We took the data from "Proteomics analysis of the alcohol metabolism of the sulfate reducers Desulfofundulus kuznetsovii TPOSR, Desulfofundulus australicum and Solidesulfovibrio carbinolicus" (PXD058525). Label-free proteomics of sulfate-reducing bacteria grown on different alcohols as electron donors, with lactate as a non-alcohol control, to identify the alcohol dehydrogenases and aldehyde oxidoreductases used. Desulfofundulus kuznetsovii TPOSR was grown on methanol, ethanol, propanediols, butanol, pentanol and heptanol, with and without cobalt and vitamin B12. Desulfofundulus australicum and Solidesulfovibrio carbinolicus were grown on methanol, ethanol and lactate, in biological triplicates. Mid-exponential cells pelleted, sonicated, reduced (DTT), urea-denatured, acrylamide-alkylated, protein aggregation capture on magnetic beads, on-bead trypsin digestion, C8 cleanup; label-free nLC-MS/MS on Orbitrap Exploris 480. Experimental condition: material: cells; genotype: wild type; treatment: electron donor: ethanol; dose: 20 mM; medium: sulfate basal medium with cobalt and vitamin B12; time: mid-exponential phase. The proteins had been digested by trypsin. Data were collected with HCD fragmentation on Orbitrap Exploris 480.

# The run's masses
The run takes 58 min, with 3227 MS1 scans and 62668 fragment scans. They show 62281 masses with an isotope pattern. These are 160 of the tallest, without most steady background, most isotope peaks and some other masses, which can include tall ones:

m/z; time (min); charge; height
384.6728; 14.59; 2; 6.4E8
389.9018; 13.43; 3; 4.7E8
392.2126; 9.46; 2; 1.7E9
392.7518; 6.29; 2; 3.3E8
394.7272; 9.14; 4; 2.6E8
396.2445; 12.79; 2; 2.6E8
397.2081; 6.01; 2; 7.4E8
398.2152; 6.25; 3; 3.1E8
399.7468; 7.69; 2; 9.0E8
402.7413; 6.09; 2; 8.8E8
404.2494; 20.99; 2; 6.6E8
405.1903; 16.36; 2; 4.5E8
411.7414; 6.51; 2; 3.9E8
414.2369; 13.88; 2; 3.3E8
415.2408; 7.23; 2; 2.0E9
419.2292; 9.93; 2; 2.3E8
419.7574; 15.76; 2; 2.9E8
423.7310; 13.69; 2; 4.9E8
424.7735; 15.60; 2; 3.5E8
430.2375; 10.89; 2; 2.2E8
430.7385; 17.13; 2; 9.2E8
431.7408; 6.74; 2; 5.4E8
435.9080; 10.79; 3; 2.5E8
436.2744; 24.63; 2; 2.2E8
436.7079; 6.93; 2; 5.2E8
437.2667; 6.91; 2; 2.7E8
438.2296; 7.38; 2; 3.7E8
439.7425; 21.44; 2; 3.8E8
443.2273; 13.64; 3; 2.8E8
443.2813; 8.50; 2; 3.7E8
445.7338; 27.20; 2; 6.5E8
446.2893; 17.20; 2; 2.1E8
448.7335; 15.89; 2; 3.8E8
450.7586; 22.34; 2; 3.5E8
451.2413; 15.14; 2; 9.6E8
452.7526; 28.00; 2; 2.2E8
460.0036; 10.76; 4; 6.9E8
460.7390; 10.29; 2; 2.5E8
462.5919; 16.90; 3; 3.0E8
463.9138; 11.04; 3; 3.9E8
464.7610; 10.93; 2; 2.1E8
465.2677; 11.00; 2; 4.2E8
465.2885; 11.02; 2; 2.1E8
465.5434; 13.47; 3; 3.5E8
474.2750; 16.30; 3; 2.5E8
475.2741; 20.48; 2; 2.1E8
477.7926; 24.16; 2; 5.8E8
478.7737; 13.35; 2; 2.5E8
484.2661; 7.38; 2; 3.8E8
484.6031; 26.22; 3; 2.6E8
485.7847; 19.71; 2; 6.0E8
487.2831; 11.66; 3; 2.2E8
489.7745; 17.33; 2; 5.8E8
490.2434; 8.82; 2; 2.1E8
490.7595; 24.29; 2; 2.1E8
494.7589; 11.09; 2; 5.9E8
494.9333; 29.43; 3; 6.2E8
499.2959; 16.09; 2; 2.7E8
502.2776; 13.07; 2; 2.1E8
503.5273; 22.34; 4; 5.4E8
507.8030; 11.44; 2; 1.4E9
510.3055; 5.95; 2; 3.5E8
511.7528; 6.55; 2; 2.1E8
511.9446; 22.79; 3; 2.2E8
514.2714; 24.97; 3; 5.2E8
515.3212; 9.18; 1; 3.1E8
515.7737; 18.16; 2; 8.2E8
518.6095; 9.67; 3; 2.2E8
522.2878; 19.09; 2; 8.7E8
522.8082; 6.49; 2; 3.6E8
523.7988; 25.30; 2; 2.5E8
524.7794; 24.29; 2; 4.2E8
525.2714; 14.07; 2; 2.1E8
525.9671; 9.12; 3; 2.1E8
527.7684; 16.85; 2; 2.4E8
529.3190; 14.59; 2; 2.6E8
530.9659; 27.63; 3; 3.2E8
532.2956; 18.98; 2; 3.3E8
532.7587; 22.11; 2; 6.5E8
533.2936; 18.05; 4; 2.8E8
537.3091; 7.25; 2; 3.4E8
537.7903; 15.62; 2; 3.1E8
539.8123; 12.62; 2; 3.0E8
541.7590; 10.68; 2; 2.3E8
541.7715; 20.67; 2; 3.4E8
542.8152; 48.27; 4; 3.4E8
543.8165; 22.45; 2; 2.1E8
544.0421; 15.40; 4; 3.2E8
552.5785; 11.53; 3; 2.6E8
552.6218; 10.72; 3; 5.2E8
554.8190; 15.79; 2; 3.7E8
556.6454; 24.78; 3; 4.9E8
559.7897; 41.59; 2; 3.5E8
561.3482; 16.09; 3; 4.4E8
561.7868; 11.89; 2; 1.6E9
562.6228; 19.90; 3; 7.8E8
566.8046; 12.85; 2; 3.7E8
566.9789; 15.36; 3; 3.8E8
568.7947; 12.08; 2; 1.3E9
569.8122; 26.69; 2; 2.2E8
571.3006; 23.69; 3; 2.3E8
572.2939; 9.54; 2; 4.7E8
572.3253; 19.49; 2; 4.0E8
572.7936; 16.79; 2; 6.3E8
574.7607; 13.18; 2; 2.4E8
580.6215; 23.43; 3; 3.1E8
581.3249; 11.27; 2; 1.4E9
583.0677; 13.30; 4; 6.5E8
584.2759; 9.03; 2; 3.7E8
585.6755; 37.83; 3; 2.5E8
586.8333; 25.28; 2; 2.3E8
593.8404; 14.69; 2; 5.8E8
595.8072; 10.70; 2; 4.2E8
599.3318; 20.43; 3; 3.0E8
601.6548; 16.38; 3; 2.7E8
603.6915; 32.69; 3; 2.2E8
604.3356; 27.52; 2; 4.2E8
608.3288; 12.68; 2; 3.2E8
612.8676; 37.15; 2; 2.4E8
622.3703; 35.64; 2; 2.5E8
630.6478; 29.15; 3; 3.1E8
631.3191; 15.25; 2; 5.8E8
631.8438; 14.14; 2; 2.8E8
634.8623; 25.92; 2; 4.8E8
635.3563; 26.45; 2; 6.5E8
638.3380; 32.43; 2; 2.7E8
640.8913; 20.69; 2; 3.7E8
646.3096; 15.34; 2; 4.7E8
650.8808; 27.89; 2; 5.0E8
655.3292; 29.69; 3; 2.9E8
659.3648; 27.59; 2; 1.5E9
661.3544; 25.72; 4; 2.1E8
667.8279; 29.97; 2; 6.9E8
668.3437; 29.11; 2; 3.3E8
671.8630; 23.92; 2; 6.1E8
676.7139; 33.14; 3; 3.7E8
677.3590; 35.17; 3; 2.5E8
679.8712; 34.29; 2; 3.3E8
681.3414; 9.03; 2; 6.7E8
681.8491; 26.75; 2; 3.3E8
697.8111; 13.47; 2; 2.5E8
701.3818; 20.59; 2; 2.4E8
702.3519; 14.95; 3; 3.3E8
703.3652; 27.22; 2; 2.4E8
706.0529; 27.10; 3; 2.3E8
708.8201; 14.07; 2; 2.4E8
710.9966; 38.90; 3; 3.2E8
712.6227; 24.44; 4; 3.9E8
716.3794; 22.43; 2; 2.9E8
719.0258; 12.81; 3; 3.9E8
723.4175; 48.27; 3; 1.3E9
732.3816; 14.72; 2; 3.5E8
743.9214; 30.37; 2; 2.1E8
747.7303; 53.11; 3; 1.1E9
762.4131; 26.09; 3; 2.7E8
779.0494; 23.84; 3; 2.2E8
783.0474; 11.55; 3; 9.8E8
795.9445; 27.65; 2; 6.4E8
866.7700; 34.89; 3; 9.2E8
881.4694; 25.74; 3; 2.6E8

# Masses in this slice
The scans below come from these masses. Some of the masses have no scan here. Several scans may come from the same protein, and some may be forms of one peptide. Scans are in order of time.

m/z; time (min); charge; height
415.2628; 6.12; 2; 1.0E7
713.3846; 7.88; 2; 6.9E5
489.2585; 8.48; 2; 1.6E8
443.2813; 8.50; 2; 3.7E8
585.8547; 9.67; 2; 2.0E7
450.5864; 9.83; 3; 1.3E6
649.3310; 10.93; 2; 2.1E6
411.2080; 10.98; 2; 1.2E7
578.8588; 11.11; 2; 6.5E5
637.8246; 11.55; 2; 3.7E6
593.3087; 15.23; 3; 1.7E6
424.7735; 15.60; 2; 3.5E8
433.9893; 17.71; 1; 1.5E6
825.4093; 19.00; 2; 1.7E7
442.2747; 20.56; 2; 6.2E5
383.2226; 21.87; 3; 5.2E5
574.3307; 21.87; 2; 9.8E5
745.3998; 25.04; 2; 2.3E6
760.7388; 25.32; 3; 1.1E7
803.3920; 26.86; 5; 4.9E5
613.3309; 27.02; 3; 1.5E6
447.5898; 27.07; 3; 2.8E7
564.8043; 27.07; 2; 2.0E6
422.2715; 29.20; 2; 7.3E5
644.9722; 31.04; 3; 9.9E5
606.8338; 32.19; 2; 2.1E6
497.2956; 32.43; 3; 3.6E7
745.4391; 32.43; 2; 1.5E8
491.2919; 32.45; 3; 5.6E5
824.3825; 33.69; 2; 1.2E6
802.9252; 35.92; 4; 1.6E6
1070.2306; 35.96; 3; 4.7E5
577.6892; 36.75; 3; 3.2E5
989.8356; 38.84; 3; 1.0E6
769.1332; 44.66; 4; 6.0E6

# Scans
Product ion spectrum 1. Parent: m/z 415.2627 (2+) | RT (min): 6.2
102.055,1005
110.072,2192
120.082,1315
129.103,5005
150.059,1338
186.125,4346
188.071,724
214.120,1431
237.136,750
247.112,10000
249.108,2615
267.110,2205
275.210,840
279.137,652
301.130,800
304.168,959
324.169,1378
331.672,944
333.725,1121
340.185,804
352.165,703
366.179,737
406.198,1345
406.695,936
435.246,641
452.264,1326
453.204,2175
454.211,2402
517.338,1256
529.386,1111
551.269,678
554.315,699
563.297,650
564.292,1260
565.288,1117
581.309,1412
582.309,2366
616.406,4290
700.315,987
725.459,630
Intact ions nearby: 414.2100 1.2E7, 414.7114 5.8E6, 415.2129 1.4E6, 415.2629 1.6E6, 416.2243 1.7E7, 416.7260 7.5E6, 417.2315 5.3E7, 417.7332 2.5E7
Fragment ions: y2 275.210, y4 517.338, y5 616.406, b2 214.120, y1-18 129.103, a2 186.125, E immonium 102.055
Peptide call: NVVLEKK
How sure: tentative, 40%
Source protein: Chaperonin GroEL (groEL, A0A1M6E6S5, Desulfofundulus thermosubterraneus), if the peptide is right

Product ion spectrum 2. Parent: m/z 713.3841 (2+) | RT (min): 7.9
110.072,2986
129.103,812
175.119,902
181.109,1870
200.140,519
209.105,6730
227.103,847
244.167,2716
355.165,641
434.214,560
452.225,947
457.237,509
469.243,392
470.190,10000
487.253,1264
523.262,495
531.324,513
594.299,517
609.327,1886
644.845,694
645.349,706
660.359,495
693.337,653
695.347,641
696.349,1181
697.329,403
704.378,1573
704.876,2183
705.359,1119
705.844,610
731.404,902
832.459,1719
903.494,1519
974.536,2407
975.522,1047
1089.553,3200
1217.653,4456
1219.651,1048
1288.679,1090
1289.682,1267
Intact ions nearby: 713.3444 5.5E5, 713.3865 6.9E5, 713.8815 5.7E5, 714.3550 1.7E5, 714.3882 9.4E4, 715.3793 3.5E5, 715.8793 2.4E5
Fragment ions: y1 175.119, y5 531.324, y7 731.404, y8 832.459, y9 903.494, y11 1089.553, y12 1217.653, y12^2+ 609.327, y13 1288.679, y13^2+ 644.845, b2 209.105, b4 452.225, b5 523.262, b6 594.299, b7 695.347, b4-18 434.214, a2 181.109, internal AK 200.140, H immonium 110.072, y13^2+ isotope 645.349, y13 isotope 1289.682
Peptide call: HAKDAATAEATAIR
How sure: confident, 99%
Source protein: DUF459 domain-containing protein (C3Y92_12290, A0A4P6HRM4, Solidesulfovibrio carbinolicus)

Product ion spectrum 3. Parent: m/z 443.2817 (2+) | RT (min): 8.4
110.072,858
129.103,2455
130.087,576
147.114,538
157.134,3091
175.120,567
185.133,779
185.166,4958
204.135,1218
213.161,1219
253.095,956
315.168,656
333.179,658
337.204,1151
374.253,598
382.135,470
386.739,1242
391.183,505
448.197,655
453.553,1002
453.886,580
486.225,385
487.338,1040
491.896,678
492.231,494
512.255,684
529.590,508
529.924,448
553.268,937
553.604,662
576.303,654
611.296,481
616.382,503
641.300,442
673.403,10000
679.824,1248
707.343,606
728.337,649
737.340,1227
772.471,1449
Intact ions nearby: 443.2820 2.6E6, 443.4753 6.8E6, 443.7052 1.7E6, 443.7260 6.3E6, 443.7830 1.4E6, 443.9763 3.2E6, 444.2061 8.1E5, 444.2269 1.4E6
Fragment ions: y1 175.120, y3 374.253, y4 487.338, y5 616.382, y6 673.403, y6^2+ 337.204, y7 772.471, y7^2+ 386.739, b2 213.161, a2 185.166
Peptide call: LVGEIAKR
How sure: confident, 99%
Source protein: Chaperone protein DnaK (dnaK, A0A4P6HJ80, Solidesulfovibrio carbinolicus)

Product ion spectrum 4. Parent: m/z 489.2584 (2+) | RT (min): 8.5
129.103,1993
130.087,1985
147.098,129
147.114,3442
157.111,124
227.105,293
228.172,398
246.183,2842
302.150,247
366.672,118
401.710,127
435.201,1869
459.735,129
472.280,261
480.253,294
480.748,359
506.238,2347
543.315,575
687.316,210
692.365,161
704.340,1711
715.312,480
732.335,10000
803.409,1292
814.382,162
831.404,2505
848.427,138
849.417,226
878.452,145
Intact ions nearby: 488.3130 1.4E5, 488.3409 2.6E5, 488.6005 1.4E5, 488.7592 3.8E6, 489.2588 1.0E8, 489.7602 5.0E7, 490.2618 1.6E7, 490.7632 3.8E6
Fragment ions: y1 147.114, y2 246.183, y4 472.280, y5 543.315, b3 435.201, b4 506.238, b5^2+ 302.150, b6 732.335, b6^2+ 366.672, b7 831.404, y1-18 129.103, y1-17 130.087, y2-18 228.172, b6-17 715.312, b7-17 814.382, a6 704.340, a7 803.409, prec-18^2+ 480.253, prec-17^2+ 480.748, internal PE 227.105
Peptide call: RYDAPEVK
How sure: confident, 99%
Source protein: Chaperone protein DnaK (dnaK, A0A4P6HJ80, Solidesulfovibrio carbinolicus)

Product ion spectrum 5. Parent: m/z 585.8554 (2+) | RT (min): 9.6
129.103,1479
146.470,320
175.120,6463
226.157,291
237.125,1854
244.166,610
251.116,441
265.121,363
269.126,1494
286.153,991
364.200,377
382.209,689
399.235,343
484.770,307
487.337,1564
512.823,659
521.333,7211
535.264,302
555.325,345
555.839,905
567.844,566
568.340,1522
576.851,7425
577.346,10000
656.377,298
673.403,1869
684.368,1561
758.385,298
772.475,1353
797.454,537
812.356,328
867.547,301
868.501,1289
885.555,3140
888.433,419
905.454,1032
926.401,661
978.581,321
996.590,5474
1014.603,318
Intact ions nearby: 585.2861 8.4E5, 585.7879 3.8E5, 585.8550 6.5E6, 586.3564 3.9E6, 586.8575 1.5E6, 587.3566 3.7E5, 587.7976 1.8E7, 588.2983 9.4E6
Against scan 3, this peptide measures about 285.15 Da heavier. Recurring here: that scan's y1, y4, y6 and y7.
Fragment ions: y1 175.120, y4 487.337, y6 673.403, y7 772.475, y8 885.555, y9^2+ 521.333, b2 286.153, b3 399.235, b5 555.325, b6 684.368, b7 797.454, b8 868.501, b9 996.590, y6-17 656.377, y8-18 867.547, y9-17^2+ 512.823, b2-17 269.126, b3-17 382.209, b9-18 978.581, prec-18^2+ 576.851, prec-17^2+ 577.346
Peptide call: ERLVGEIAKR
How sure: confident, 99%
Source protein: Chaperone protein DnaK (dnaK, A0A4P6HJ80, Solidesulfovibrio carbinolicus)
Probable second peptide in the scan: TYFERDNPK, charge 2, m/z 585.29; its peaks: y2 244.166, b2 265.121, y6 758.385, b6 812.356, y7 905.454, b7 926.401

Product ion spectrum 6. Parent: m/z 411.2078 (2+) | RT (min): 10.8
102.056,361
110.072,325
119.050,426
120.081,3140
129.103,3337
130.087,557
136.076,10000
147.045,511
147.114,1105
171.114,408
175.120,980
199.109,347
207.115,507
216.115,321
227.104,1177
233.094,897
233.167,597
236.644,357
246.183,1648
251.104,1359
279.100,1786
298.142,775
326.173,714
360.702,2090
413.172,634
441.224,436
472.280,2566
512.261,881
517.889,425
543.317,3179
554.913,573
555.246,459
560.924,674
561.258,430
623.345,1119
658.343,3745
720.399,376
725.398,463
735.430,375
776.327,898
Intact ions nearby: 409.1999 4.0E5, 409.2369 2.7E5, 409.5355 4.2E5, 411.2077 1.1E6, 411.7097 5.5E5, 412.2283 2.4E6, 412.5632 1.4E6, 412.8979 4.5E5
Compared with scan 4, this peptide measures about 156.10 Da lighter. Recurring here: scan 4's y1, y2, y4 and y5. Shifted by that mass: scan 4's b3 to 279.100 (b2 here).
Fragment ions: y1 147.114, y2 246.183, y4 472.280, y4^2+ 236.644, y5 543.317, y6 658.343, b2 279.100, y1-18 129.103, y1-17 130.087, a2 251.104, internal PE-28 199.109, internal PE 227.104, internal APE 298.142, internal PEV 326.173, internal DAPE 413.172, E immonium 102.056, Y immonium 136.076
Peptide call: YDAPEVK
How sure: confident, 99%
Source protein: Chaperone protein DnaK (dnaK, A0A4P6HJ80, Solidesulfovibrio carbinolicus)

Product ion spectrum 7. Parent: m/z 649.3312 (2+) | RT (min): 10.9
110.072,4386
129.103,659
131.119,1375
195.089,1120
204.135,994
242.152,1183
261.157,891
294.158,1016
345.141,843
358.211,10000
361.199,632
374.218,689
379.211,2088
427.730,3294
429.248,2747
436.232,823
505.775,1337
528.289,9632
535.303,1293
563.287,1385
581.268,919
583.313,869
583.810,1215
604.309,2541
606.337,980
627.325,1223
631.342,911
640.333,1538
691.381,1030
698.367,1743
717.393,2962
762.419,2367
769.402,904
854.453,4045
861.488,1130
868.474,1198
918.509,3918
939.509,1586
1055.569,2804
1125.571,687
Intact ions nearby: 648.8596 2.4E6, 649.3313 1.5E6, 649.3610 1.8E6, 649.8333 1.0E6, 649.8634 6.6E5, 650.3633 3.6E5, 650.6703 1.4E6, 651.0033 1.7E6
Fragment ions: y4 374.218, y6 604.309, y7 717.393, y8 854.453, y8^2+ 427.730, y10^2+ 505.775, y11 1125.571, y11^2+ 563.287, b4 345.141, b6 581.268, internal GVH 294.158, H immonium 110.072
Peptide call: TADGVHLTEAGAR
How sure: confident, 99%
Source protein: DUF459 domain-containing protein (C3Y92_12290, A0A4P6HRM4, Solidesulfovibrio carbinolicus)
Probable second peptide in the scan: LQHGVAYVAPGGK, charge 2, m/z 648.86; its peaks: y2 204.135, b2 242.152, y3 261.157, y4 358.211, b3 379.211, y5 429.248, b4 436.232, b5 535.303, b6 606.337, y7 691.381, y8 762.419, b7 769.402, y9 861.488, b8 868.474, y10 918.509, b9 939.509, y11 1055.569

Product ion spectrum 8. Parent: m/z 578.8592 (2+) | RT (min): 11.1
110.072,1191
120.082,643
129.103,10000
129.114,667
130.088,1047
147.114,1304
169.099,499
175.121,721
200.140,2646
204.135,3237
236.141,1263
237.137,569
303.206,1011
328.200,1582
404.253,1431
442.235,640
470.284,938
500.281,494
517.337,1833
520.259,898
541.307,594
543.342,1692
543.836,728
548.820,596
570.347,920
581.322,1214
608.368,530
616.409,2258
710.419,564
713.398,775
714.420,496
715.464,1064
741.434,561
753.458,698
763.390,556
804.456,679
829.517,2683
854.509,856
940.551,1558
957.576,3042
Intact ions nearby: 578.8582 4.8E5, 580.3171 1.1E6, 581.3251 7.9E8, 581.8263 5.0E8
Fragment ions: y1 147.114, y2 204.135, y3 303.206, y4 404.253, y5 517.337, y6 616.409, y7 715.464, y8 829.517, y9 957.576, y10^2+ 543.342, b2 200.140, b3 328.200, b4 442.235, b5 541.307, b7 753.458, b8 854.509, y1-18 129.103, y1-17 130.088, y9-17 940.551, y9-18^2+ 470.284, prec-17^2+ 570.347
Peptide call: AKQNVVLTVGK
How sure: confident, 99%
Source protein: Exopolyphosphatase (C3Y92_16750, A0A4P6HQ17, Solidesulfovibrio carbinolicus)

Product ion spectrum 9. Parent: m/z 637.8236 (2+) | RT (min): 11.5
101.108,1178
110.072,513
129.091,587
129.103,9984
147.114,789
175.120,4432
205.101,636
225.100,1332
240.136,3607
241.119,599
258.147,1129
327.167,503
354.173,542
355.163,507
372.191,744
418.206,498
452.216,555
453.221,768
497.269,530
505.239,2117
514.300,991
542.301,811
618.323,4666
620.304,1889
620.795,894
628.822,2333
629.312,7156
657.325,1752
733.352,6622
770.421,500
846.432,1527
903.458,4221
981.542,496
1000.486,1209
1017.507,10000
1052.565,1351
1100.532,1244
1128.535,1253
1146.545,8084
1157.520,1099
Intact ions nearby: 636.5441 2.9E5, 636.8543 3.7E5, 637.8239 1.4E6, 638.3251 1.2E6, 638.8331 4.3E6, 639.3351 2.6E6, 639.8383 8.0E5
Fragment ions: y1 175.120, y3 418.206, y4 505.239, y5 618.323, y6 733.352, y7 846.432, y8 903.458, y9 1017.507, y10 1146.545, b2 258.147, b3 372.191, b5 542.301, b6 657.325, b10 1100.532, y9-17 1000.486, y10-18 1128.535, b2-18 240.136, b2-17 241.119, b3-17 355.163, a1 101.108, a5 514.300, prec-18^2+ 628.822, prec-17^2+ 629.312
Peptide call: KENGIDLSQDR
How sure: confident, 99%
Source protein: Chaperone protein DnaK (dnaK, A0A4P6HJ80, Solidesulfovibrio carbinolicus)

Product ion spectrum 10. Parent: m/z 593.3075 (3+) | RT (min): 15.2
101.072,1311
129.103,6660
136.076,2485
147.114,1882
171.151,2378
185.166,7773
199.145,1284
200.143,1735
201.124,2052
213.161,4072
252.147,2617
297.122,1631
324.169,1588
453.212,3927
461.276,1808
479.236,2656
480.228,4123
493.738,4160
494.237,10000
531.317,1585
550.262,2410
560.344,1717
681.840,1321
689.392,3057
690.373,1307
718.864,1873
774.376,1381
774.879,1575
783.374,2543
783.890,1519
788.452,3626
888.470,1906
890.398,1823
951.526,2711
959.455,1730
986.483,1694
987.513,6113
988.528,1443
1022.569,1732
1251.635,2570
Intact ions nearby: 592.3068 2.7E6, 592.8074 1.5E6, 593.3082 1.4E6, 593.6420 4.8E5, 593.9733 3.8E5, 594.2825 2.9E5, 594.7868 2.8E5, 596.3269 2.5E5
Fragment ions: y1 147.114, y4 461.276, y5 560.344, y6 689.392, y7 788.452, y8 951.526, y9 1022.569, y12 1251.635, y14^2+ 718.864, y15^2+ 783.374, b2 213.161, y1-18 129.103, y13-17^2+ 681.840, y15-18^2+ 774.376, y15-17^2+ 774.879, a2 185.166, Q immonium 101.072, Y immonium 136.076
Peptide call: IVEGQGGDAYVEVEGKK
How sure: confident, 99%
Source protein: Chaperone protein DnaK (dnaK, A0A4P6HJ80, Solidesulfovibrio carbinolicus)

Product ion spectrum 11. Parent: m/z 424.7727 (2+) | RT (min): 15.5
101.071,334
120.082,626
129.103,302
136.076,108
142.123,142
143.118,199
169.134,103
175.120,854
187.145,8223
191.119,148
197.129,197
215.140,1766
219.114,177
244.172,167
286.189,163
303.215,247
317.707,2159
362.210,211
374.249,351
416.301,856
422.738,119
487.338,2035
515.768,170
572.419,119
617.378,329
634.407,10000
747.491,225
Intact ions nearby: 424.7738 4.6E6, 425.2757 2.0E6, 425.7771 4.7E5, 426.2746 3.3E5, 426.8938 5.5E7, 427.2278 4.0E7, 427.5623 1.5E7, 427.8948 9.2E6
Fragment ions: y1 175.120, y2 303.215, y3 416.301, y4 487.338, y4^2+ 244.172, y5 634.407, y5^2+ 317.707, y6 747.491, y6^2+ 374.249, b2 215.140, b3 362.210, y2-17 286.189, y5-17 617.378, b2-18 197.129, a2 187.145, internal FA-28 191.119, internal FA 219.114, F immonium 120.082
Peptide call: TIFAIKR
How sure: confident, 99%
Source protein: Chaperone protein DnaK (dnaK, A0A4P6HJ80, Solidesulfovibrio carbinolicus)

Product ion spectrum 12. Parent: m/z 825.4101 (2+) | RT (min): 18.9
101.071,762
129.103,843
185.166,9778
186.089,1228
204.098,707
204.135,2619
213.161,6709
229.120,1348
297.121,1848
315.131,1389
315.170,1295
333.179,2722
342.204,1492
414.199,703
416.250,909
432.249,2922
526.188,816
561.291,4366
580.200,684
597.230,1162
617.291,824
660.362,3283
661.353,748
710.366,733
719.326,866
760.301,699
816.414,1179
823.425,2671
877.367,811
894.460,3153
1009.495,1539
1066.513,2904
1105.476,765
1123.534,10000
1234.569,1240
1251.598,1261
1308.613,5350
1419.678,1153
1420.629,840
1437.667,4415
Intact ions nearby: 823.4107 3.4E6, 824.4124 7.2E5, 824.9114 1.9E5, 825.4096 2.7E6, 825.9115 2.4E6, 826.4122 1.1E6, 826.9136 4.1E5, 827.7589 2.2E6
Relative to scan 10, the neutral mass is about 128.10 Da lighter. Shared peaks include that scan's b2. Shifted by that mass: scan 10's y4 to 333.179 (y3 here), y5 to 432.249 (y4 here), y6 to 561.291 (y5 here), y7 to 660.362 (y6 here), y8 to 823.425 (y7 here).
Fragment ions: y2 204.135, y3 333.179, y4 432.249, y5 561.291, y6 660.362, y7 823.425, y8 894.460, y9 1009.495, y10 1066.513, y11 1123.534, y12 1251.598, y13 1308.613, y14 1437.667, y14^2+ 719.326, b2 213.161, b3 342.204, y1-18 129.103, y3-18 315.170, y12-17 1234.569, y12-18^2+ 617.291, y14-17 1420.629, a2 185.166, internal GQ 186.089, internal VE 229.120, internal EGQ-18 297.121, internal EGQ 315.131, internal VEGQ 414.199, Q immonium 101.071
Peptide call: IVEGQGGDAYVEVEGK
How sure: confident, 99%
Source protein: Chaperone protein DnaK (dnaK, A0A4P6HJ80, Solidesulfovibrio carbinolicus)

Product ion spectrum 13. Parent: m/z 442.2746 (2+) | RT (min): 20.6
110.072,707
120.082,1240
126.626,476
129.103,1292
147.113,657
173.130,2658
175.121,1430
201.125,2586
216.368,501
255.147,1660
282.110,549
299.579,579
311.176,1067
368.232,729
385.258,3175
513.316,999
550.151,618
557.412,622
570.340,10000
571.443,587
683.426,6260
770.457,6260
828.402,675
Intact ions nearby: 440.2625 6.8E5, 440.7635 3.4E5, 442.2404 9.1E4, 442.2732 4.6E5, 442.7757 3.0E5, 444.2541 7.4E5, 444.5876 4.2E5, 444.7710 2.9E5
Fragment ions: y1 175.121, y3 385.258, y4 513.316, y5 570.340, y6 683.426, y7 770.457, b2 201.125, y3-17 368.232, a2 173.130
Peptide call: LSIGQPLR
How sure: confident, 99%
Source protein: DUF459 domain-containing protein (C3Y92_12290, A0A4P6HRM4, Solidesulfovibrio carbinolicus)

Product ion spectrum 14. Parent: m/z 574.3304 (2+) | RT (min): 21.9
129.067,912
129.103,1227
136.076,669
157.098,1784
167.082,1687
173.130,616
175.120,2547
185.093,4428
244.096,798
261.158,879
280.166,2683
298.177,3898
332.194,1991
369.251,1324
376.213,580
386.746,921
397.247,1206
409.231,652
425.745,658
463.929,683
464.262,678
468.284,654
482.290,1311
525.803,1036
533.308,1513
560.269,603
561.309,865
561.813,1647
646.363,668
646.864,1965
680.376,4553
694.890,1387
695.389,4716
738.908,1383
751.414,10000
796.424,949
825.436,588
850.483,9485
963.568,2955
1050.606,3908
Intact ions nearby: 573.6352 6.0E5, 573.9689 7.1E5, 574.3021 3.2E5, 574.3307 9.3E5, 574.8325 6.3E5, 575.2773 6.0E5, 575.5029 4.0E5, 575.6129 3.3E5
Fragment ions: y1 175.120, y4 533.308, y5 680.376, y6 751.414, y6^2+ 376.213, y7 850.483, y7^2+ 425.745, y8 963.568, y8^2+ 482.290, y9 1050.606, y9^2+ 525.803, b2 185.093, b3 298.177, b4 397.247, b5 468.284, b2-18 167.082, b3-18 280.166, a2 157.098, a4 369.251
Peptide call: PSIVAFTKER
How sure: confident, 99%
Source protein: Chaperone protein DnaK (dnaK, A0A4P6HJ80, Solidesulfovibrio carbinolicus)

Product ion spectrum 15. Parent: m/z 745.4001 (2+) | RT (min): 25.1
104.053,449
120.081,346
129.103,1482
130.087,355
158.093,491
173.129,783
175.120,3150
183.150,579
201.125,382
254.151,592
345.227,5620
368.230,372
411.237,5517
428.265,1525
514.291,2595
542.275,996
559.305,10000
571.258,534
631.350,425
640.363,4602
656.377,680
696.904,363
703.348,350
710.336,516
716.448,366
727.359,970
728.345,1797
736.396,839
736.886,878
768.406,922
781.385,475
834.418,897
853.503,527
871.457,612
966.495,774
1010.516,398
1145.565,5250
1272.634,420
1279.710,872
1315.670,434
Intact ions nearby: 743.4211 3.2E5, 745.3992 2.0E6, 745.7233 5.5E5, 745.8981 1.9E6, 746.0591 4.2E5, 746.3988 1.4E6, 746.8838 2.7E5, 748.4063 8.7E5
Fragment ions: y1 175.120, y3 345.227, y6 656.377, y9^2+ 514.291, b2 201.125, b7 834.418, b10 1145.565, b12 1315.670, y1-17 158.093, y11-17 1272.634, b6-17 703.348, a2 173.129, prec-18^2+ 736.396, prec-17^2+ 736.886, F immonium 120.081
Peptide call: SIFDRTNPVDIGR
How sure: confident, 99%
Source protein: Exopolyphosphatase (C3Y92_16750, A0A4P6HQ17, Solidesulfovibrio carbinolicus)

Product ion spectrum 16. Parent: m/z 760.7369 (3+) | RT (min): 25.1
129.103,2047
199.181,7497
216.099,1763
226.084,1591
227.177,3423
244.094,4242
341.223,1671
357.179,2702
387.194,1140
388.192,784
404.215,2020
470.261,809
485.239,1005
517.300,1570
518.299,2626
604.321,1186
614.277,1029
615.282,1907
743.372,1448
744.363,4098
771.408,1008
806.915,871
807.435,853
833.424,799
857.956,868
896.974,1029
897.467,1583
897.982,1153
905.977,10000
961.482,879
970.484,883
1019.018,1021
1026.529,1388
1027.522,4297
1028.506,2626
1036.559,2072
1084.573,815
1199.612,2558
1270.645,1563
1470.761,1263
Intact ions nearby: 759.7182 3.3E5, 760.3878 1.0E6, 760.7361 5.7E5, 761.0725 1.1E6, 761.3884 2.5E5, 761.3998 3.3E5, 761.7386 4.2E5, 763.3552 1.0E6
Fragment ions: y9 1036.559, y10 1199.612, y11 1270.645, y13 1470.761, y14^2+ 771.408, y15^2+ 806.915, y17^2+ 905.977, y18^2+ 970.484, y19^2+ 1027.522, b2 227.177, b3 341.223, b4 470.261, b9 897.467, y1-18 129.103, y17-18^2+ 896.974, y18-18^2+ 961.482, y19-17^2+ 1019.018, a2 199.181, internal NE-28 216.099, internal NE-18 226.084, internal NE 244.094, internal INE 357.179
Peptide call: IINEPTAASLAYGFDKKANEK
How sure: confident, 99%
Source protein: Chaperone protein DnaK (dnaK, A0A4P6HJ80, Solidesulfovibrio carbinolicus)

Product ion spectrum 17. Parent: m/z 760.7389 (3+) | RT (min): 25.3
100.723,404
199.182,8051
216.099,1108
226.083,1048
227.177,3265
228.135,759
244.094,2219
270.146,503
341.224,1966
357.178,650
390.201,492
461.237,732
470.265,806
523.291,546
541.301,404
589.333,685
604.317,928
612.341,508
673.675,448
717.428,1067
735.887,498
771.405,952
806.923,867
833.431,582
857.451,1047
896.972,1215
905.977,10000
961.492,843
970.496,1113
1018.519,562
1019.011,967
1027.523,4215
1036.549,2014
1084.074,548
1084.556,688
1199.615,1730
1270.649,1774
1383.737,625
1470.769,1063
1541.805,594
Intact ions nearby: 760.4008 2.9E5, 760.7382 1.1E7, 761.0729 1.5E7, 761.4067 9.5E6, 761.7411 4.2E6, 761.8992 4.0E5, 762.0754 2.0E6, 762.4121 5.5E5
Same precursor as scan 16 and at about the same time. Recurring here: scan 16's y10, y11, y13, y14^2+, y15^2+, y17^2+, y18^2+ and y19^2+.
Fragment ions: y3 390.201, y4 461.237, y5 589.333, y6 717.428, y9 1036.549, y10 1199.615, y11 1270.649, y12 1383.737, y13 1470.769, y13^2+ 735.887, y14 1541.805, y14^2+ 771.405, y15^2+ 806.923, y16^2+ 857.451, y17^2+ 905.977, y18^2+ 970.496, y19^2+ 1027.523, y20^2+ 1084.074, b2 227.177, b3 341.224, b4 470.265, y17-18^2+ 896.972, y18-18^2+ 961.492, y19-17^2+ 1019.011, a2 199.182, internal NE-28 216.099, internal NE-18 226.083, internal IN 228.135, internal NE 244.094, internal PTA 270.146, internal INE 357.178, internal PTAASL 541.301
Peptide call: IINEPTAASLAYGFDKKANEK
How sure: confident, 99%
Source protein: Chaperone protein DnaK (dnaK, A0A4P6HJ80, Solidesulfovibrio carbinolicus)

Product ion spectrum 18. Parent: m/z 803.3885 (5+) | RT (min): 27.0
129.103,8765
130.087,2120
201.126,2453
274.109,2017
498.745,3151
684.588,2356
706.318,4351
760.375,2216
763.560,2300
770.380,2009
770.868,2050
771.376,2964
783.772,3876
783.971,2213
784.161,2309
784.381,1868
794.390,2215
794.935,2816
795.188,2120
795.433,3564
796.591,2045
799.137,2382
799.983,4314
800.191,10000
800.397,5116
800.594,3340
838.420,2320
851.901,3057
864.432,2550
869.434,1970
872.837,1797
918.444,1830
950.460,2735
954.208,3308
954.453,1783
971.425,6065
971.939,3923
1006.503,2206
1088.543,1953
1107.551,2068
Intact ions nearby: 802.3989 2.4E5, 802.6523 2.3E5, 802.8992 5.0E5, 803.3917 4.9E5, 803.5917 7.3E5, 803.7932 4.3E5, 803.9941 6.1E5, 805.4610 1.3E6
Fragment ions: nothing assigned
Peptide call: no peptide assigned

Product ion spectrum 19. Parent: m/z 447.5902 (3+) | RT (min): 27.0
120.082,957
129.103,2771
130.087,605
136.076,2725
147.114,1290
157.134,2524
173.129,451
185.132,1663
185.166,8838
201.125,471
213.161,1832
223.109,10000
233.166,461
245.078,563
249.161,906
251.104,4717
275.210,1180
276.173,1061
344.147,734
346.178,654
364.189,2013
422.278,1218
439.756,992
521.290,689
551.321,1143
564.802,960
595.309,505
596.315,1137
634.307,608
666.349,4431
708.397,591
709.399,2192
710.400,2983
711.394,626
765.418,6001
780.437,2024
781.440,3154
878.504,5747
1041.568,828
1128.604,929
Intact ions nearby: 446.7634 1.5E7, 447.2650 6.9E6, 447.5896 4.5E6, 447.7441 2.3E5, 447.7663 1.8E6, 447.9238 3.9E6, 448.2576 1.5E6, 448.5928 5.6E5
Fragment ions: y1 147.114, y2 275.210, y3 422.278, y4 551.321, y5 666.349, y6 765.418, y7 878.504, y7^2+ 439.756, y8 1041.568, y8^2+ 521.290, y9 1128.604, y9^2+ 564.802, b2 213.161, y1-18 129.103, y1-17 130.087, a2 185.166, internal IS-28 173.129, internal IS 201.125, internal SY-28 223.109, internal DE 245.078, internal SY 251.104, internal FK 276.173, internal VDE 344.147, internal ISY-18 346.178, internal ISY 364.189, F immonium 120.082, Y immonium 136.076
Peptide call: VISYLVDEFKK
How sure: confident, 99%
Source protein: Chaperone protein DnaK (dnaK, A0A4P6HJ80, Solidesulfovibrio carbinolicus)

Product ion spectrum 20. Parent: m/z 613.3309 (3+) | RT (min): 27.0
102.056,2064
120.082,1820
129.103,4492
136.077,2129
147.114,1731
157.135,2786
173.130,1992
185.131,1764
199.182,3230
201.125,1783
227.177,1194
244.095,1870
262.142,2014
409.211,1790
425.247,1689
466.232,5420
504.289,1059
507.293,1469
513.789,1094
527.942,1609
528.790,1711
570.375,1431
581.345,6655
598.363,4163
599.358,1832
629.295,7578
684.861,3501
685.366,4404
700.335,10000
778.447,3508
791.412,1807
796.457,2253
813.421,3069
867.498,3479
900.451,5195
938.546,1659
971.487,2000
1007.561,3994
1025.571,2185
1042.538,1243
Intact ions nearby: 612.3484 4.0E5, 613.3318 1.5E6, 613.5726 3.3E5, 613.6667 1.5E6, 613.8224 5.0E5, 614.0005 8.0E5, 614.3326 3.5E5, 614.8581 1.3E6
Against scan 17, this peptide measures about 442.22 Da lighter. Shared peaks include scan 17's b2. Moved by the same mass, divided by the ion's charge: that scan's y5 to 147.114 (y1 here), y17^2+ to 684.861 (y13^2+ here).
Fragment ions: y1 147.114, y13^2+ 684.861, b2 227.177, y1-18 129.103, a2 199.182, E immonium 102.056, F immonium 120.082, Y immonium 136.077, y13^2+ isotope 685.366
Peptide call: IINEPTAASLAYGFDKK
How sure: tentative, 60%
Source protein: Chaperone protein DnaK (dnaK, A0A4P6HJ80, Solidesulfovibrio carbinolicus), if the peptide is right

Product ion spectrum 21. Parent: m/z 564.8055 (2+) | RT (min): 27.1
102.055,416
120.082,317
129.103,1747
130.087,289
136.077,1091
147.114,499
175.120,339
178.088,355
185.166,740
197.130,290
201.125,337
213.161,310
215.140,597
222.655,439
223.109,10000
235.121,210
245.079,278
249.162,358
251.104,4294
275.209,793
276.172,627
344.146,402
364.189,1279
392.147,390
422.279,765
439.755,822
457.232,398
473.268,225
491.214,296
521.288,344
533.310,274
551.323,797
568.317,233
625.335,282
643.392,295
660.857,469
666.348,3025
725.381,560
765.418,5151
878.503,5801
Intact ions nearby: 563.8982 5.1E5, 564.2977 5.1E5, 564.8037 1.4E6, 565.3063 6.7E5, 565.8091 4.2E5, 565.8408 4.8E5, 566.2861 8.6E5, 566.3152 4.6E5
Compared with scan 19, the neutral mass is about 212.15 Da lighter. The two peak together, so the shorter may have broken off the longer in the ion source. Recurring here: scan 19's y2, y3, y4, y5, y6, y7, y7^2+ and y8^2+.
Fragment ions: y1 147.114, y2 275.209, y3 422.279, y4 551.323, y5 666.348, y6 765.418, y7 878.503, y7^2+ 439.755, y8^2+ 521.288, b2 251.104, b3 364.189, y1-18 129.103, y1-17 130.087, y4-18 533.310, a2 223.109, internal LV-28 185.166, internal LV 213.161, internal DE 245.079, internal FK 276.172, internal VDE 344.146, internal DEF 392.147, internal LVDE 457.232, internal VDEF 491.214, E immonium 102.055, F immonium 120.082, Y immonium 136.077
Peptide call: SYLVDEFKK
How sure: confident, 99%
Source protein: Chaperone protein DnaK (dnaK, A0A4P6HJ80, Solidesulfovibrio carbinolicus)

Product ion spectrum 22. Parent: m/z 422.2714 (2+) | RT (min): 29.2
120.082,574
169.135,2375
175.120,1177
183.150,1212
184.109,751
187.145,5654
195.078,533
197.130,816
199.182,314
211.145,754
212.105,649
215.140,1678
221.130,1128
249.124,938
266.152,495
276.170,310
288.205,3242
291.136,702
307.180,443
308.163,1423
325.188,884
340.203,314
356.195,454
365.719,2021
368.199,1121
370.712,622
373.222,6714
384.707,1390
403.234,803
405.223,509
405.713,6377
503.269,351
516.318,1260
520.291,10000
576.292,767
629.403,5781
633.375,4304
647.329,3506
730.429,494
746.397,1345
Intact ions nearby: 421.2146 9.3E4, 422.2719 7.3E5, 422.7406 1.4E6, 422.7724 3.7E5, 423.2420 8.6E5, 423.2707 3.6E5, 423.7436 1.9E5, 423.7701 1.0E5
Fragment ions: y1 175.120, y2 288.205, y3 403.234, y4 516.318, y5 629.403, b2 215.140, b2-18 197.130, a2 187.145
Peptide call: TLLIDLR
How sure: confident, 98%
Source protein: Exopolyphosphatase (C3Y92_16750, A0A4P6HQ17, Solidesulfovibrio carbinolicus)

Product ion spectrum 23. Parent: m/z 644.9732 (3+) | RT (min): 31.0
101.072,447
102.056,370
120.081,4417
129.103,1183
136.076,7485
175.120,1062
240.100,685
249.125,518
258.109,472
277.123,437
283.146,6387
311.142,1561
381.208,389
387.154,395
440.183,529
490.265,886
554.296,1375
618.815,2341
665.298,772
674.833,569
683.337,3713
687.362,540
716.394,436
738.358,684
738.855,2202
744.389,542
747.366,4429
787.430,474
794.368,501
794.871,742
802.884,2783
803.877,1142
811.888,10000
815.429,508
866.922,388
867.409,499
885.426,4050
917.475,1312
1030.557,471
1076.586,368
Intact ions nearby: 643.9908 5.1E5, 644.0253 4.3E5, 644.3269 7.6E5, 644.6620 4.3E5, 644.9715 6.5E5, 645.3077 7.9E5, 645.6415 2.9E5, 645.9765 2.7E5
Fragment ions: y1 175.120, y6^2+ 381.208, y8^2+ 490.265, y9^2+ 554.296, y10^2+ 618.815, y11^2+ 683.337, y12^2+ 747.366, y13^2+ 811.888, y14^2+ 885.426, b2 311.142, b3 440.183, y5-17 687.362, y6-17 744.389, y7-17 815.429, y11-17^2+ 674.833, y12-18^2+ 738.358, y12-17^2+ 738.855, y13-18^2+ 802.884, a2 283.146, internal EQ-18 240.100, internal EQ 258.109, internal EQE 387.154, Q immonium 101.072, E immonium 102.056, F immonium 120.081, Y immonium 136.076
Peptide call: YFEQEEQFAGMLRER
How sure: confident, 99%
Source protein: Exopolyphosphatase (C3Y92_16750, A0A4P6HQ17, Solidesulfovibrio carbinolicus)

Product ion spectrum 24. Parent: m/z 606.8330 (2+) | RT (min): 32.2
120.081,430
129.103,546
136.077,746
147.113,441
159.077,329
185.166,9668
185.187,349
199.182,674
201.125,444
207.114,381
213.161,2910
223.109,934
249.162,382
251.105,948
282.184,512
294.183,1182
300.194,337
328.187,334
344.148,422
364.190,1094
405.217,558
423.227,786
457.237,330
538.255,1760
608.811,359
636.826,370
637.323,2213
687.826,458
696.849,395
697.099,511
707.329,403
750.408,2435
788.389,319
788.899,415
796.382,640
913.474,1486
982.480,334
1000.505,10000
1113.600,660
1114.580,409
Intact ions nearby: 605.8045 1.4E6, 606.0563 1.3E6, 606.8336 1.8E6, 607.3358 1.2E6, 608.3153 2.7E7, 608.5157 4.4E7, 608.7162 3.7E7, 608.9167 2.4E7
Compared with scan 19, the neutral mass is about 128.10 Da lighter. Recurring here: scan 19's b2 and y1. Moved by the same mass: that scan's y3 to 294.183 (y2 here), y4 to 423.227 (y3 here), y5 to 538.255 (y4 here), y6 to 637.323 (y5 here), y7 to 750.408 (y6 here).
Fragment ions: y1 147.113, y2 294.183, y3 423.227, y4 538.255, y5 637.323, y6 750.408, y7 913.474, y7^2+ 457.237, y8 1000.505, y9 1113.600, b2 213.161, b3 300.194, y1-18 129.103, y3-18 405.217, b3-18 282.184, a2 185.166, internal IS 201.125, internal SY-28 223.109, internal SY 251.105, internal LVD 328.187, internal VDE 344.148, internal ISY 364.190, F immonium 120.081, Y immonium 136.077
Peptide call: VISYLVDEFK
How sure: confident, 99%
Source protein: Chaperone protein DnaK (dnaK, A0A4P6HJ80, Solidesulfovibrio carbinolicus)

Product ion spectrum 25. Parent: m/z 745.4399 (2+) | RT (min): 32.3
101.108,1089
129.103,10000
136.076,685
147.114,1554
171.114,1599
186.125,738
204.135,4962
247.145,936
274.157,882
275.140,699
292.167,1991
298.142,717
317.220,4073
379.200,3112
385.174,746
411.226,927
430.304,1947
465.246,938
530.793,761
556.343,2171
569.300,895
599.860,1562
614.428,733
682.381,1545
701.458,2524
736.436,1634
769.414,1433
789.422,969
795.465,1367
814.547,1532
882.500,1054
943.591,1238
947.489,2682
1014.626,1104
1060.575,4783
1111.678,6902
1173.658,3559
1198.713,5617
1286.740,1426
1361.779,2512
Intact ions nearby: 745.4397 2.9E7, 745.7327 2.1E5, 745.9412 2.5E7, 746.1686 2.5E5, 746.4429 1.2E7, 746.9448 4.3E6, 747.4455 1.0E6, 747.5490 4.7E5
Fragment ions: y1 147.114, y2 204.135, y3 317.220, y4 430.304, y6 614.428, y7 701.458, y8 814.547, y9 943.591, y10 1014.626, y11 1111.678, y11^2+ 556.343, y12 1198.713, y12^2+ 599.860, y13 1361.779, b2 292.167, b3 379.200, b7 789.422, b9 947.489, b10 1060.575, b10^2+ 530.793, b11 1173.658, b12 1286.740, y1-18 129.103, y2-18 186.125, b2-18 274.157, b2-17 275.140, b9-18^2+ 465.246, a1 101.108, prec-18^2+ 736.436, internal LG 171.114, internal PAE 298.142, internal SPAE 385.174, internal PAEI 411.226, internal PAEISA 569.300, Y immonium 136.076
Peptide call: KYSPAEISAIILGK
How sure: confident, 99%
Source protein: Chaperone protein DnaK (dnaK, A0A4P6HJ80, Solidesulfovibrio carbinolicus)

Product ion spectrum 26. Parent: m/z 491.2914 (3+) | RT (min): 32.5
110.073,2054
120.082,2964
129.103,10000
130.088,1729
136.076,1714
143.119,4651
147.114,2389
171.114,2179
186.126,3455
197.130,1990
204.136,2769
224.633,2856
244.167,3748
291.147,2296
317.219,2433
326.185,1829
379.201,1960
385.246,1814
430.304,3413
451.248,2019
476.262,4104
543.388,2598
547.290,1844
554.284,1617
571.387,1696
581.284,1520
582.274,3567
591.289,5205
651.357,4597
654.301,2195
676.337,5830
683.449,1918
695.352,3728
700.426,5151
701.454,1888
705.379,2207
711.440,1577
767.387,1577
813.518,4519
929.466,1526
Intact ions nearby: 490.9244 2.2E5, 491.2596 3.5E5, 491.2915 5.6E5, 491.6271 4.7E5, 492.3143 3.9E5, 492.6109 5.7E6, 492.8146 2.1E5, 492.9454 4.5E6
Against scan 25, this peptide measures about 18.01 Da lighter. Shared peaks include scan 25's b3, y1, y2, y3 and y4. Moved by the same mass: that scan's b9 to 929.466, y7 to 683.449.
Fragment ions: y1 147.114, y2 204.136, y3 317.219, y4 430.304, y5 543.388, y7 683.449, b3 379.201, b4 476.262, b5 547.290, b6 676.337, b9 929.466, y1-18 129.103, y1-17 130.088, y2-18 186.126, Y immonium 136.076
Peptide call: KYSPAEIS(-18.01)AIILGK
How sure: fairly confident, 85%
Source protein: Chaperone protein DnaK (dnaK, A0A4P6HJ80, Solidesulfovibrio carbinolicus)

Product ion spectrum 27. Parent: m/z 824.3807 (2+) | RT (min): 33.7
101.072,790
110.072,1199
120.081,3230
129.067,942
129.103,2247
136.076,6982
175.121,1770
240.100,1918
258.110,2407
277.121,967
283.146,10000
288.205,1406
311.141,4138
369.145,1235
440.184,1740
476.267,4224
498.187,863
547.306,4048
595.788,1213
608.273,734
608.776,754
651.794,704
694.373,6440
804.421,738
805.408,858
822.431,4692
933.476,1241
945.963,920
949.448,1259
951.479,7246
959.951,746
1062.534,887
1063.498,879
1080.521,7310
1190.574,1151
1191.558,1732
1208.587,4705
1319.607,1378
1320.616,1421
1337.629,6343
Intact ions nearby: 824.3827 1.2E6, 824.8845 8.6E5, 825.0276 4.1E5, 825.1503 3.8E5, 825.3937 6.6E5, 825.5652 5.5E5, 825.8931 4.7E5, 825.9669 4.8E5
Relative to scan 23, this peptide measures about 285.15 Da lighter. Shared peaks include that scan's b2, b3 and y1.
Fragment ions: y1 175.121, y2 288.205, y4 476.267, y5 547.306, y6 694.373, y7 822.431, y8 951.479, y9 1080.521, y10 1208.587, y11 1337.629, b2 311.141, b3 440.184, y7-17 805.408, y8-18 933.476, y9-17 1063.498, y10-18 1190.574, y10-17 1191.558, y10-18^2+ 595.788, y11-18 1319.607, a2 283.146, internal AG 129.067, internal EQ-18 240.100, internal EQ 258.110, internal FE 277.121, Q immonium 101.072, F immonium 120.081, Y immonium 136.076, y11-18 isotope 1320.616
Peptide call: YFEQEEQFAGMLR
How sure: confident, 99%
Source protein: Exopolyphosphatase (C3Y92_16750, A0A4P6HQ17, Solidesulfovibrio carbinolicus)

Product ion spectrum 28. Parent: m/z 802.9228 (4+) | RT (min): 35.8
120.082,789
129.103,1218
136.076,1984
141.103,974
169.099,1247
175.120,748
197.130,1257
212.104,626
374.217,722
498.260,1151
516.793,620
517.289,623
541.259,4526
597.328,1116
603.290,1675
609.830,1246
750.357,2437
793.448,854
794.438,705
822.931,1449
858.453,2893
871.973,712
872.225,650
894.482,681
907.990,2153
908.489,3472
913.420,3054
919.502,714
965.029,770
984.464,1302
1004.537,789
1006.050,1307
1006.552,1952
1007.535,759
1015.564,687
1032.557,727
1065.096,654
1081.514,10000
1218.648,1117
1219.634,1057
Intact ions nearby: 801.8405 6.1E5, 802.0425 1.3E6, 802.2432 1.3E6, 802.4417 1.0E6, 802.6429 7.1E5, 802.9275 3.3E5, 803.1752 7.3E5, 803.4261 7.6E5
Fragment ions: y1 175.120, y3 374.217, y5 603.290, y6 750.357, y7 913.420, y8 984.464, y9 1081.514, y9^2+ 541.259, b8 919.502, b9^2+ 516.793, b11 1218.648, b11^2+ 609.830, b15^2+ 822.931, b16^2+ 858.453, b17^2+ 907.990, b9-17 1015.564, b19-18^2+ 1006.050, b19-17^2+ 1006.552, internal PA-28 141.103, internal PA 169.099, internal PV 197.130, internal PVTEA 498.260, internal PVTEAV 597.328, F immonium 120.082, Y immonium 136.076, b17^2+ isotope 908.489
Peptide call: LKKDAEAYLGEPVTEAVITVPAYFNDAQR
How sure: fairly confident, 90%
Source protein: Chaperone protein DnaK (dnaK, A0A4P6HJ80, Solidesulfovibrio carbinolicus)

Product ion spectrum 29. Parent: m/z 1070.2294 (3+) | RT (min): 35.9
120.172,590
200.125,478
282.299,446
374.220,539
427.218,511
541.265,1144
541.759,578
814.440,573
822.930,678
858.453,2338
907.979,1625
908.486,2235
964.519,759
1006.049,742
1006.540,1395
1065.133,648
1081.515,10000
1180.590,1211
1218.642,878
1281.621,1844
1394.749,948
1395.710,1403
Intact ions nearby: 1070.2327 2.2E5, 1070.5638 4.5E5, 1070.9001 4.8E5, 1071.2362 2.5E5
Same neutral mass as scan 28, in a different charge state and at about the same time. Recurring here: that scan's b11, b15^2+, b16^2+, b17^2+, y3, y9 and y9^2+.
Fragment ions: y3 374.220, y9 1081.515, y9^2+ 541.265, y10 1180.590, y11 1281.621, b11 1218.642, b15^2+ 822.930, b16^2+ 858.453, b17^2+ 907.979, b18^2+ 964.519, b19-18^2+ 1006.049, b19-17^2+ 1006.540, internal EPVT 427.218, b17^2+ isotope 908.486
Peptide call: LKKDAEAYLGEPVTEAVITVPAYFNDAQR
How sure: fairly confident, 90%
Source protein: Chaperone protein DnaK (dnaK, A0A4P6HJ80, Solidesulfovibrio carbinolicus)

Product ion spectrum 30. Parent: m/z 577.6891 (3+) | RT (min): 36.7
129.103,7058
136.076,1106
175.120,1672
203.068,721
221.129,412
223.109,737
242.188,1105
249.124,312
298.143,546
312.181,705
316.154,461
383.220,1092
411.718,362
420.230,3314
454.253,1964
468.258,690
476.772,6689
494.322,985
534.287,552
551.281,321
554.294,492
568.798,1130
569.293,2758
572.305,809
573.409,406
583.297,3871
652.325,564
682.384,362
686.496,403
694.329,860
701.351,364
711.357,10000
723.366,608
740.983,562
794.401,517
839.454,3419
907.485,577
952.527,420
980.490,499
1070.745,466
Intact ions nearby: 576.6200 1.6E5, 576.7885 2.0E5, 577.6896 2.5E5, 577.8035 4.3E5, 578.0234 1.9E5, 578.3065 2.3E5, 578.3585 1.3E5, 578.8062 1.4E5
Fragment ions: y5 573.409, y6 686.496, y10 1070.745, y14^2+ 740.983, y14^3+ 494.322, y1-18 129.103, a2 223.109, Y immonium 136.076
Peptide call: YSPAEISAIILGKLKK
How sure: leaning, 80%
Source protein: Chaperone protein DnaK (dnaK, A0A4P6HJ80, Solidesulfovibrio carbinolicus), if the peptide is right

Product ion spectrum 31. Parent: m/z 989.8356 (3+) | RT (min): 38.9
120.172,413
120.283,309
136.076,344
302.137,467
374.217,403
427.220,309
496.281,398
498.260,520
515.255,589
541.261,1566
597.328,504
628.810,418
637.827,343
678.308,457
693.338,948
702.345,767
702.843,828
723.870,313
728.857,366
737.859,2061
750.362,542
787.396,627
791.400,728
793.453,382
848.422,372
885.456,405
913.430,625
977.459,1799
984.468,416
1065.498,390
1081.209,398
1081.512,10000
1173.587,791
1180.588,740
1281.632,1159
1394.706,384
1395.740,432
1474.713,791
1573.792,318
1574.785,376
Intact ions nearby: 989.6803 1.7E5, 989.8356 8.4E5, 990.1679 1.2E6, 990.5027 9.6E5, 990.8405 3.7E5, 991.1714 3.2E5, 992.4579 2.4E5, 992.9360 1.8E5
Compared with scan 28, the neutral mass is about 241.18 Da lighter. Shared peaks include scan 28's y3, y6, y7, y8, y9 and y9^2+. Moved by the same mass, divided by the ion's charge: that scan's b11 to 977.459 (b9 here), b15^2+ to 702.345 (b13^2+ here), b16^2+ to 737.859 (b14^2+ here), b17^2+ to 787.396 (b15^2+ here).
Fragment ions: y3 374.217, y6 750.362, y7 913.430, y8 984.468, y9 1081.512, y9^2+ 541.261, y10 1180.588, y11 1281.632, y12 1394.706, b5 515.255, b6 678.308, b7 791.400, b8 848.422, b9 977.459, b11 1173.587, b12^2+ 637.827, b13^2+ 702.345, b14 1474.713, b14^2+ 737.859, b15 1573.792, b15^2+ 787.396, b12-18^2+ 628.810, b13-18^2+ 693.338, b14-18^2+ 728.857, b17-18^2+ 885.456, internal TEA 302.137, internal EPVT 427.220, internal PVTEA 498.260, internal PVTEAV 597.328, Y immonium 136.076, b13^2+ isotope 702.843, b15 isotope 1574.785
Peptide call: KDAEAYLGEPVTEAVITVPAYFNDAQR
How sure: confident, 99%
Source protein: Chaperone protein DnaK (dnaK, A0A4P6HJ80, Solidesulfovibrio carbinolicus)

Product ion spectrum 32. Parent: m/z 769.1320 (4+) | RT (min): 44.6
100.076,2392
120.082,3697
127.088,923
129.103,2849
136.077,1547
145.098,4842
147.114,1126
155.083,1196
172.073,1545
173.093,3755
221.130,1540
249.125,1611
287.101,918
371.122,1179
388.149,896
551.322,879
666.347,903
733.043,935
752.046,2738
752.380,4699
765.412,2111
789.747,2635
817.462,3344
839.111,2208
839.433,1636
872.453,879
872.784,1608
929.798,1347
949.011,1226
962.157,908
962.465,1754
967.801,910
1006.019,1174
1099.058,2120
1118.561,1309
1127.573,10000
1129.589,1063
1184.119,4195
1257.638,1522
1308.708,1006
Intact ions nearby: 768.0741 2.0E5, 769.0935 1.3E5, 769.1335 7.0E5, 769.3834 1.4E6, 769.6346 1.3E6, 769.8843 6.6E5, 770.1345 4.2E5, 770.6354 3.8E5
Relative to scan 19, the neutral mass is about 1732.75 Da heavier. Recurring here: that scan's y1, y4, y5 and y6.
Fragment ions: y1 147.114, y4 551.322, y5 666.347, y6 765.412, y13^2+ 817.462, y16^2+ 1006.019, y18^2+ 1099.058, y18^3+ 733.043, y19^2+ 1127.573, y19^3+ 752.046, y20^2+ 1184.119, y20^3+ 789.747, y21^2+ 1257.638, y22^3+ 872.453, y24^3+ 929.798, y25^3+ 967.801, b2 173.093, y1-18 129.103, y19-18^2+ 1118.561, b2-18 155.083, a2 145.098, internal NG 172.073, internal TF-28 221.130, internal TF 249.125, internal NGD 287.101, internal TNGD 388.149, F immonium 120.082, Y immonium 136.077, y19^3+ isotope 752.380, y22^3+ isotope 872.784
Peptide call: ATNGDTFLGGEDFDHRVISYLVDEFKK
How sure: confident, 99%
Source protein: Chaperone protein DnaK (dnaK, A0A4P6HJ80, Solidesulfovibrio carbinolicus)

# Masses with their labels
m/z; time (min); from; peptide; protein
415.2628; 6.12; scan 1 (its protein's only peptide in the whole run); NVVLEKK (only a guess); groEL, if the peptide is right (rests on one peptide)
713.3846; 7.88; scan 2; HAKDAATAEATAIR; DUF459 domain-containing protein (A0A4P6HRM4)
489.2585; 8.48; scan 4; RYDAPEVK; dnaK
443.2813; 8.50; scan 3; LVGEIAKR; dnaK
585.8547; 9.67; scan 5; ERLVGEIAKR; dnaK
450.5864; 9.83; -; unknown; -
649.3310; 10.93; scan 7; TADGVHLTEAGAR; DUF459 domain-containing protein (A0A4P6HRM4)
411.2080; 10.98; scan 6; YDAPEVK; dnaK
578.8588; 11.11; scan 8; AKQNVVLTVGK; Exopolyphosphatase (A0A4P6HQ17)
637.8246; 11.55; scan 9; KENGIDLSQDR; dnaK
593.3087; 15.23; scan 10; IVEGQGGDAYVEVEGKK; dnaK
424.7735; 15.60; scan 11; TIFAIKR; dnaK
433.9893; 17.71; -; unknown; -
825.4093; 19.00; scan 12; IVEGQGGDAYVEVEGK; dnaK
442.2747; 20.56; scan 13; LSIGQPLR; DUF459 domain-containing protein (A0A4P6HRM4)
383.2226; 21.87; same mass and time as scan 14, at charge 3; PSIVAFTKER; dnaK
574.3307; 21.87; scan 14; PSIVAFTKER; dnaK
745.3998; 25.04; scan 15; SIFDRTNPVDIGR; Exopolyphosphatase (A0A4P6HQ17)
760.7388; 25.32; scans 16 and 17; IINEPTAASLAYGFDKKANEK; dnaK
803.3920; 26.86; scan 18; unknown; -
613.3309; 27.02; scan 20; IINEPTAASLAYGFDKK (uncertain); dnaK, if the peptide is right
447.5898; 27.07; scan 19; VISYLVDEFKK; dnaK
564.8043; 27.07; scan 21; SYLVDEFKK; dnaK
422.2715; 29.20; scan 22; TLLIDLR; Exopolyphosphatase (A0A4P6HQ17)
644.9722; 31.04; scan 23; YFEQEEQFAGMLRER; Exopolyphosphatase (A0A4P6HQ17)
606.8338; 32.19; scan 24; VISYLVDEFK; dnaK
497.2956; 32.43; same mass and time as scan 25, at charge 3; KYSPAEISAIILGK; dnaK
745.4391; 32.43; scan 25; KYSPAEISAIILGK; dnaK
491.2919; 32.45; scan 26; KYSPAEIS(-18.01)AIILGK; dnaK
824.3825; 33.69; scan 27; YFEQEEQFAGMLR; Exopolyphosphatase (A0A4P6HQ17)
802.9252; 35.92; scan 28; LKKDAEAYLGEPVTEAVITVPAYFNDAQR; dnaK
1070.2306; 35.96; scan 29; LKKDAEAYLGEPVTEAVITVPAYFNDAQR; dnaK
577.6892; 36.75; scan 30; YSPAEISAIILGKLKK (uncertain); dnaK, if the peptide is right
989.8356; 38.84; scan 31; KDAEAYLGEPVTEAVITVPAYFNDAQR; dnaK
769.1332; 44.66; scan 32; ATNGDTFLGGEDFDHRVISYLVDEFKK; dnaK

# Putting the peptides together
- Scans 2, 7 and 13: 3 peptides of DUF459 domain-containing protein (C3Y92_12290, A0A4P6HRM4, Solidesulfovibrio carbinolicus). These scans cover residues 260-286 and 383-390 of its 396 residues.
- Scans 3, 4, 5, 6, 9, 10, 11, 12, 14, 16, 17, 19, 21, 24, 25, 26, 28, 29, 31 and 32: 17 peptides of Chaperone protein DnaK (dnaK, A0A4P6HJ80, Solidesulfovibrio carbinolicus). These scans cover residues 37-54, 63-69, 74-81, 91-149, 166-186 and 213-249 of its 637 residues. Scans 20 and 30 may belong here too.
- Scans 8, 15, 22, 23 and 27: 5 peptides of Exopolyphosphatase (C3Y92_16750, A0A4P6HQ17, Solidesulfovibrio carbinolicus). These scans cover residues 185-199, 206-212 and 243-266 of its 308 residues.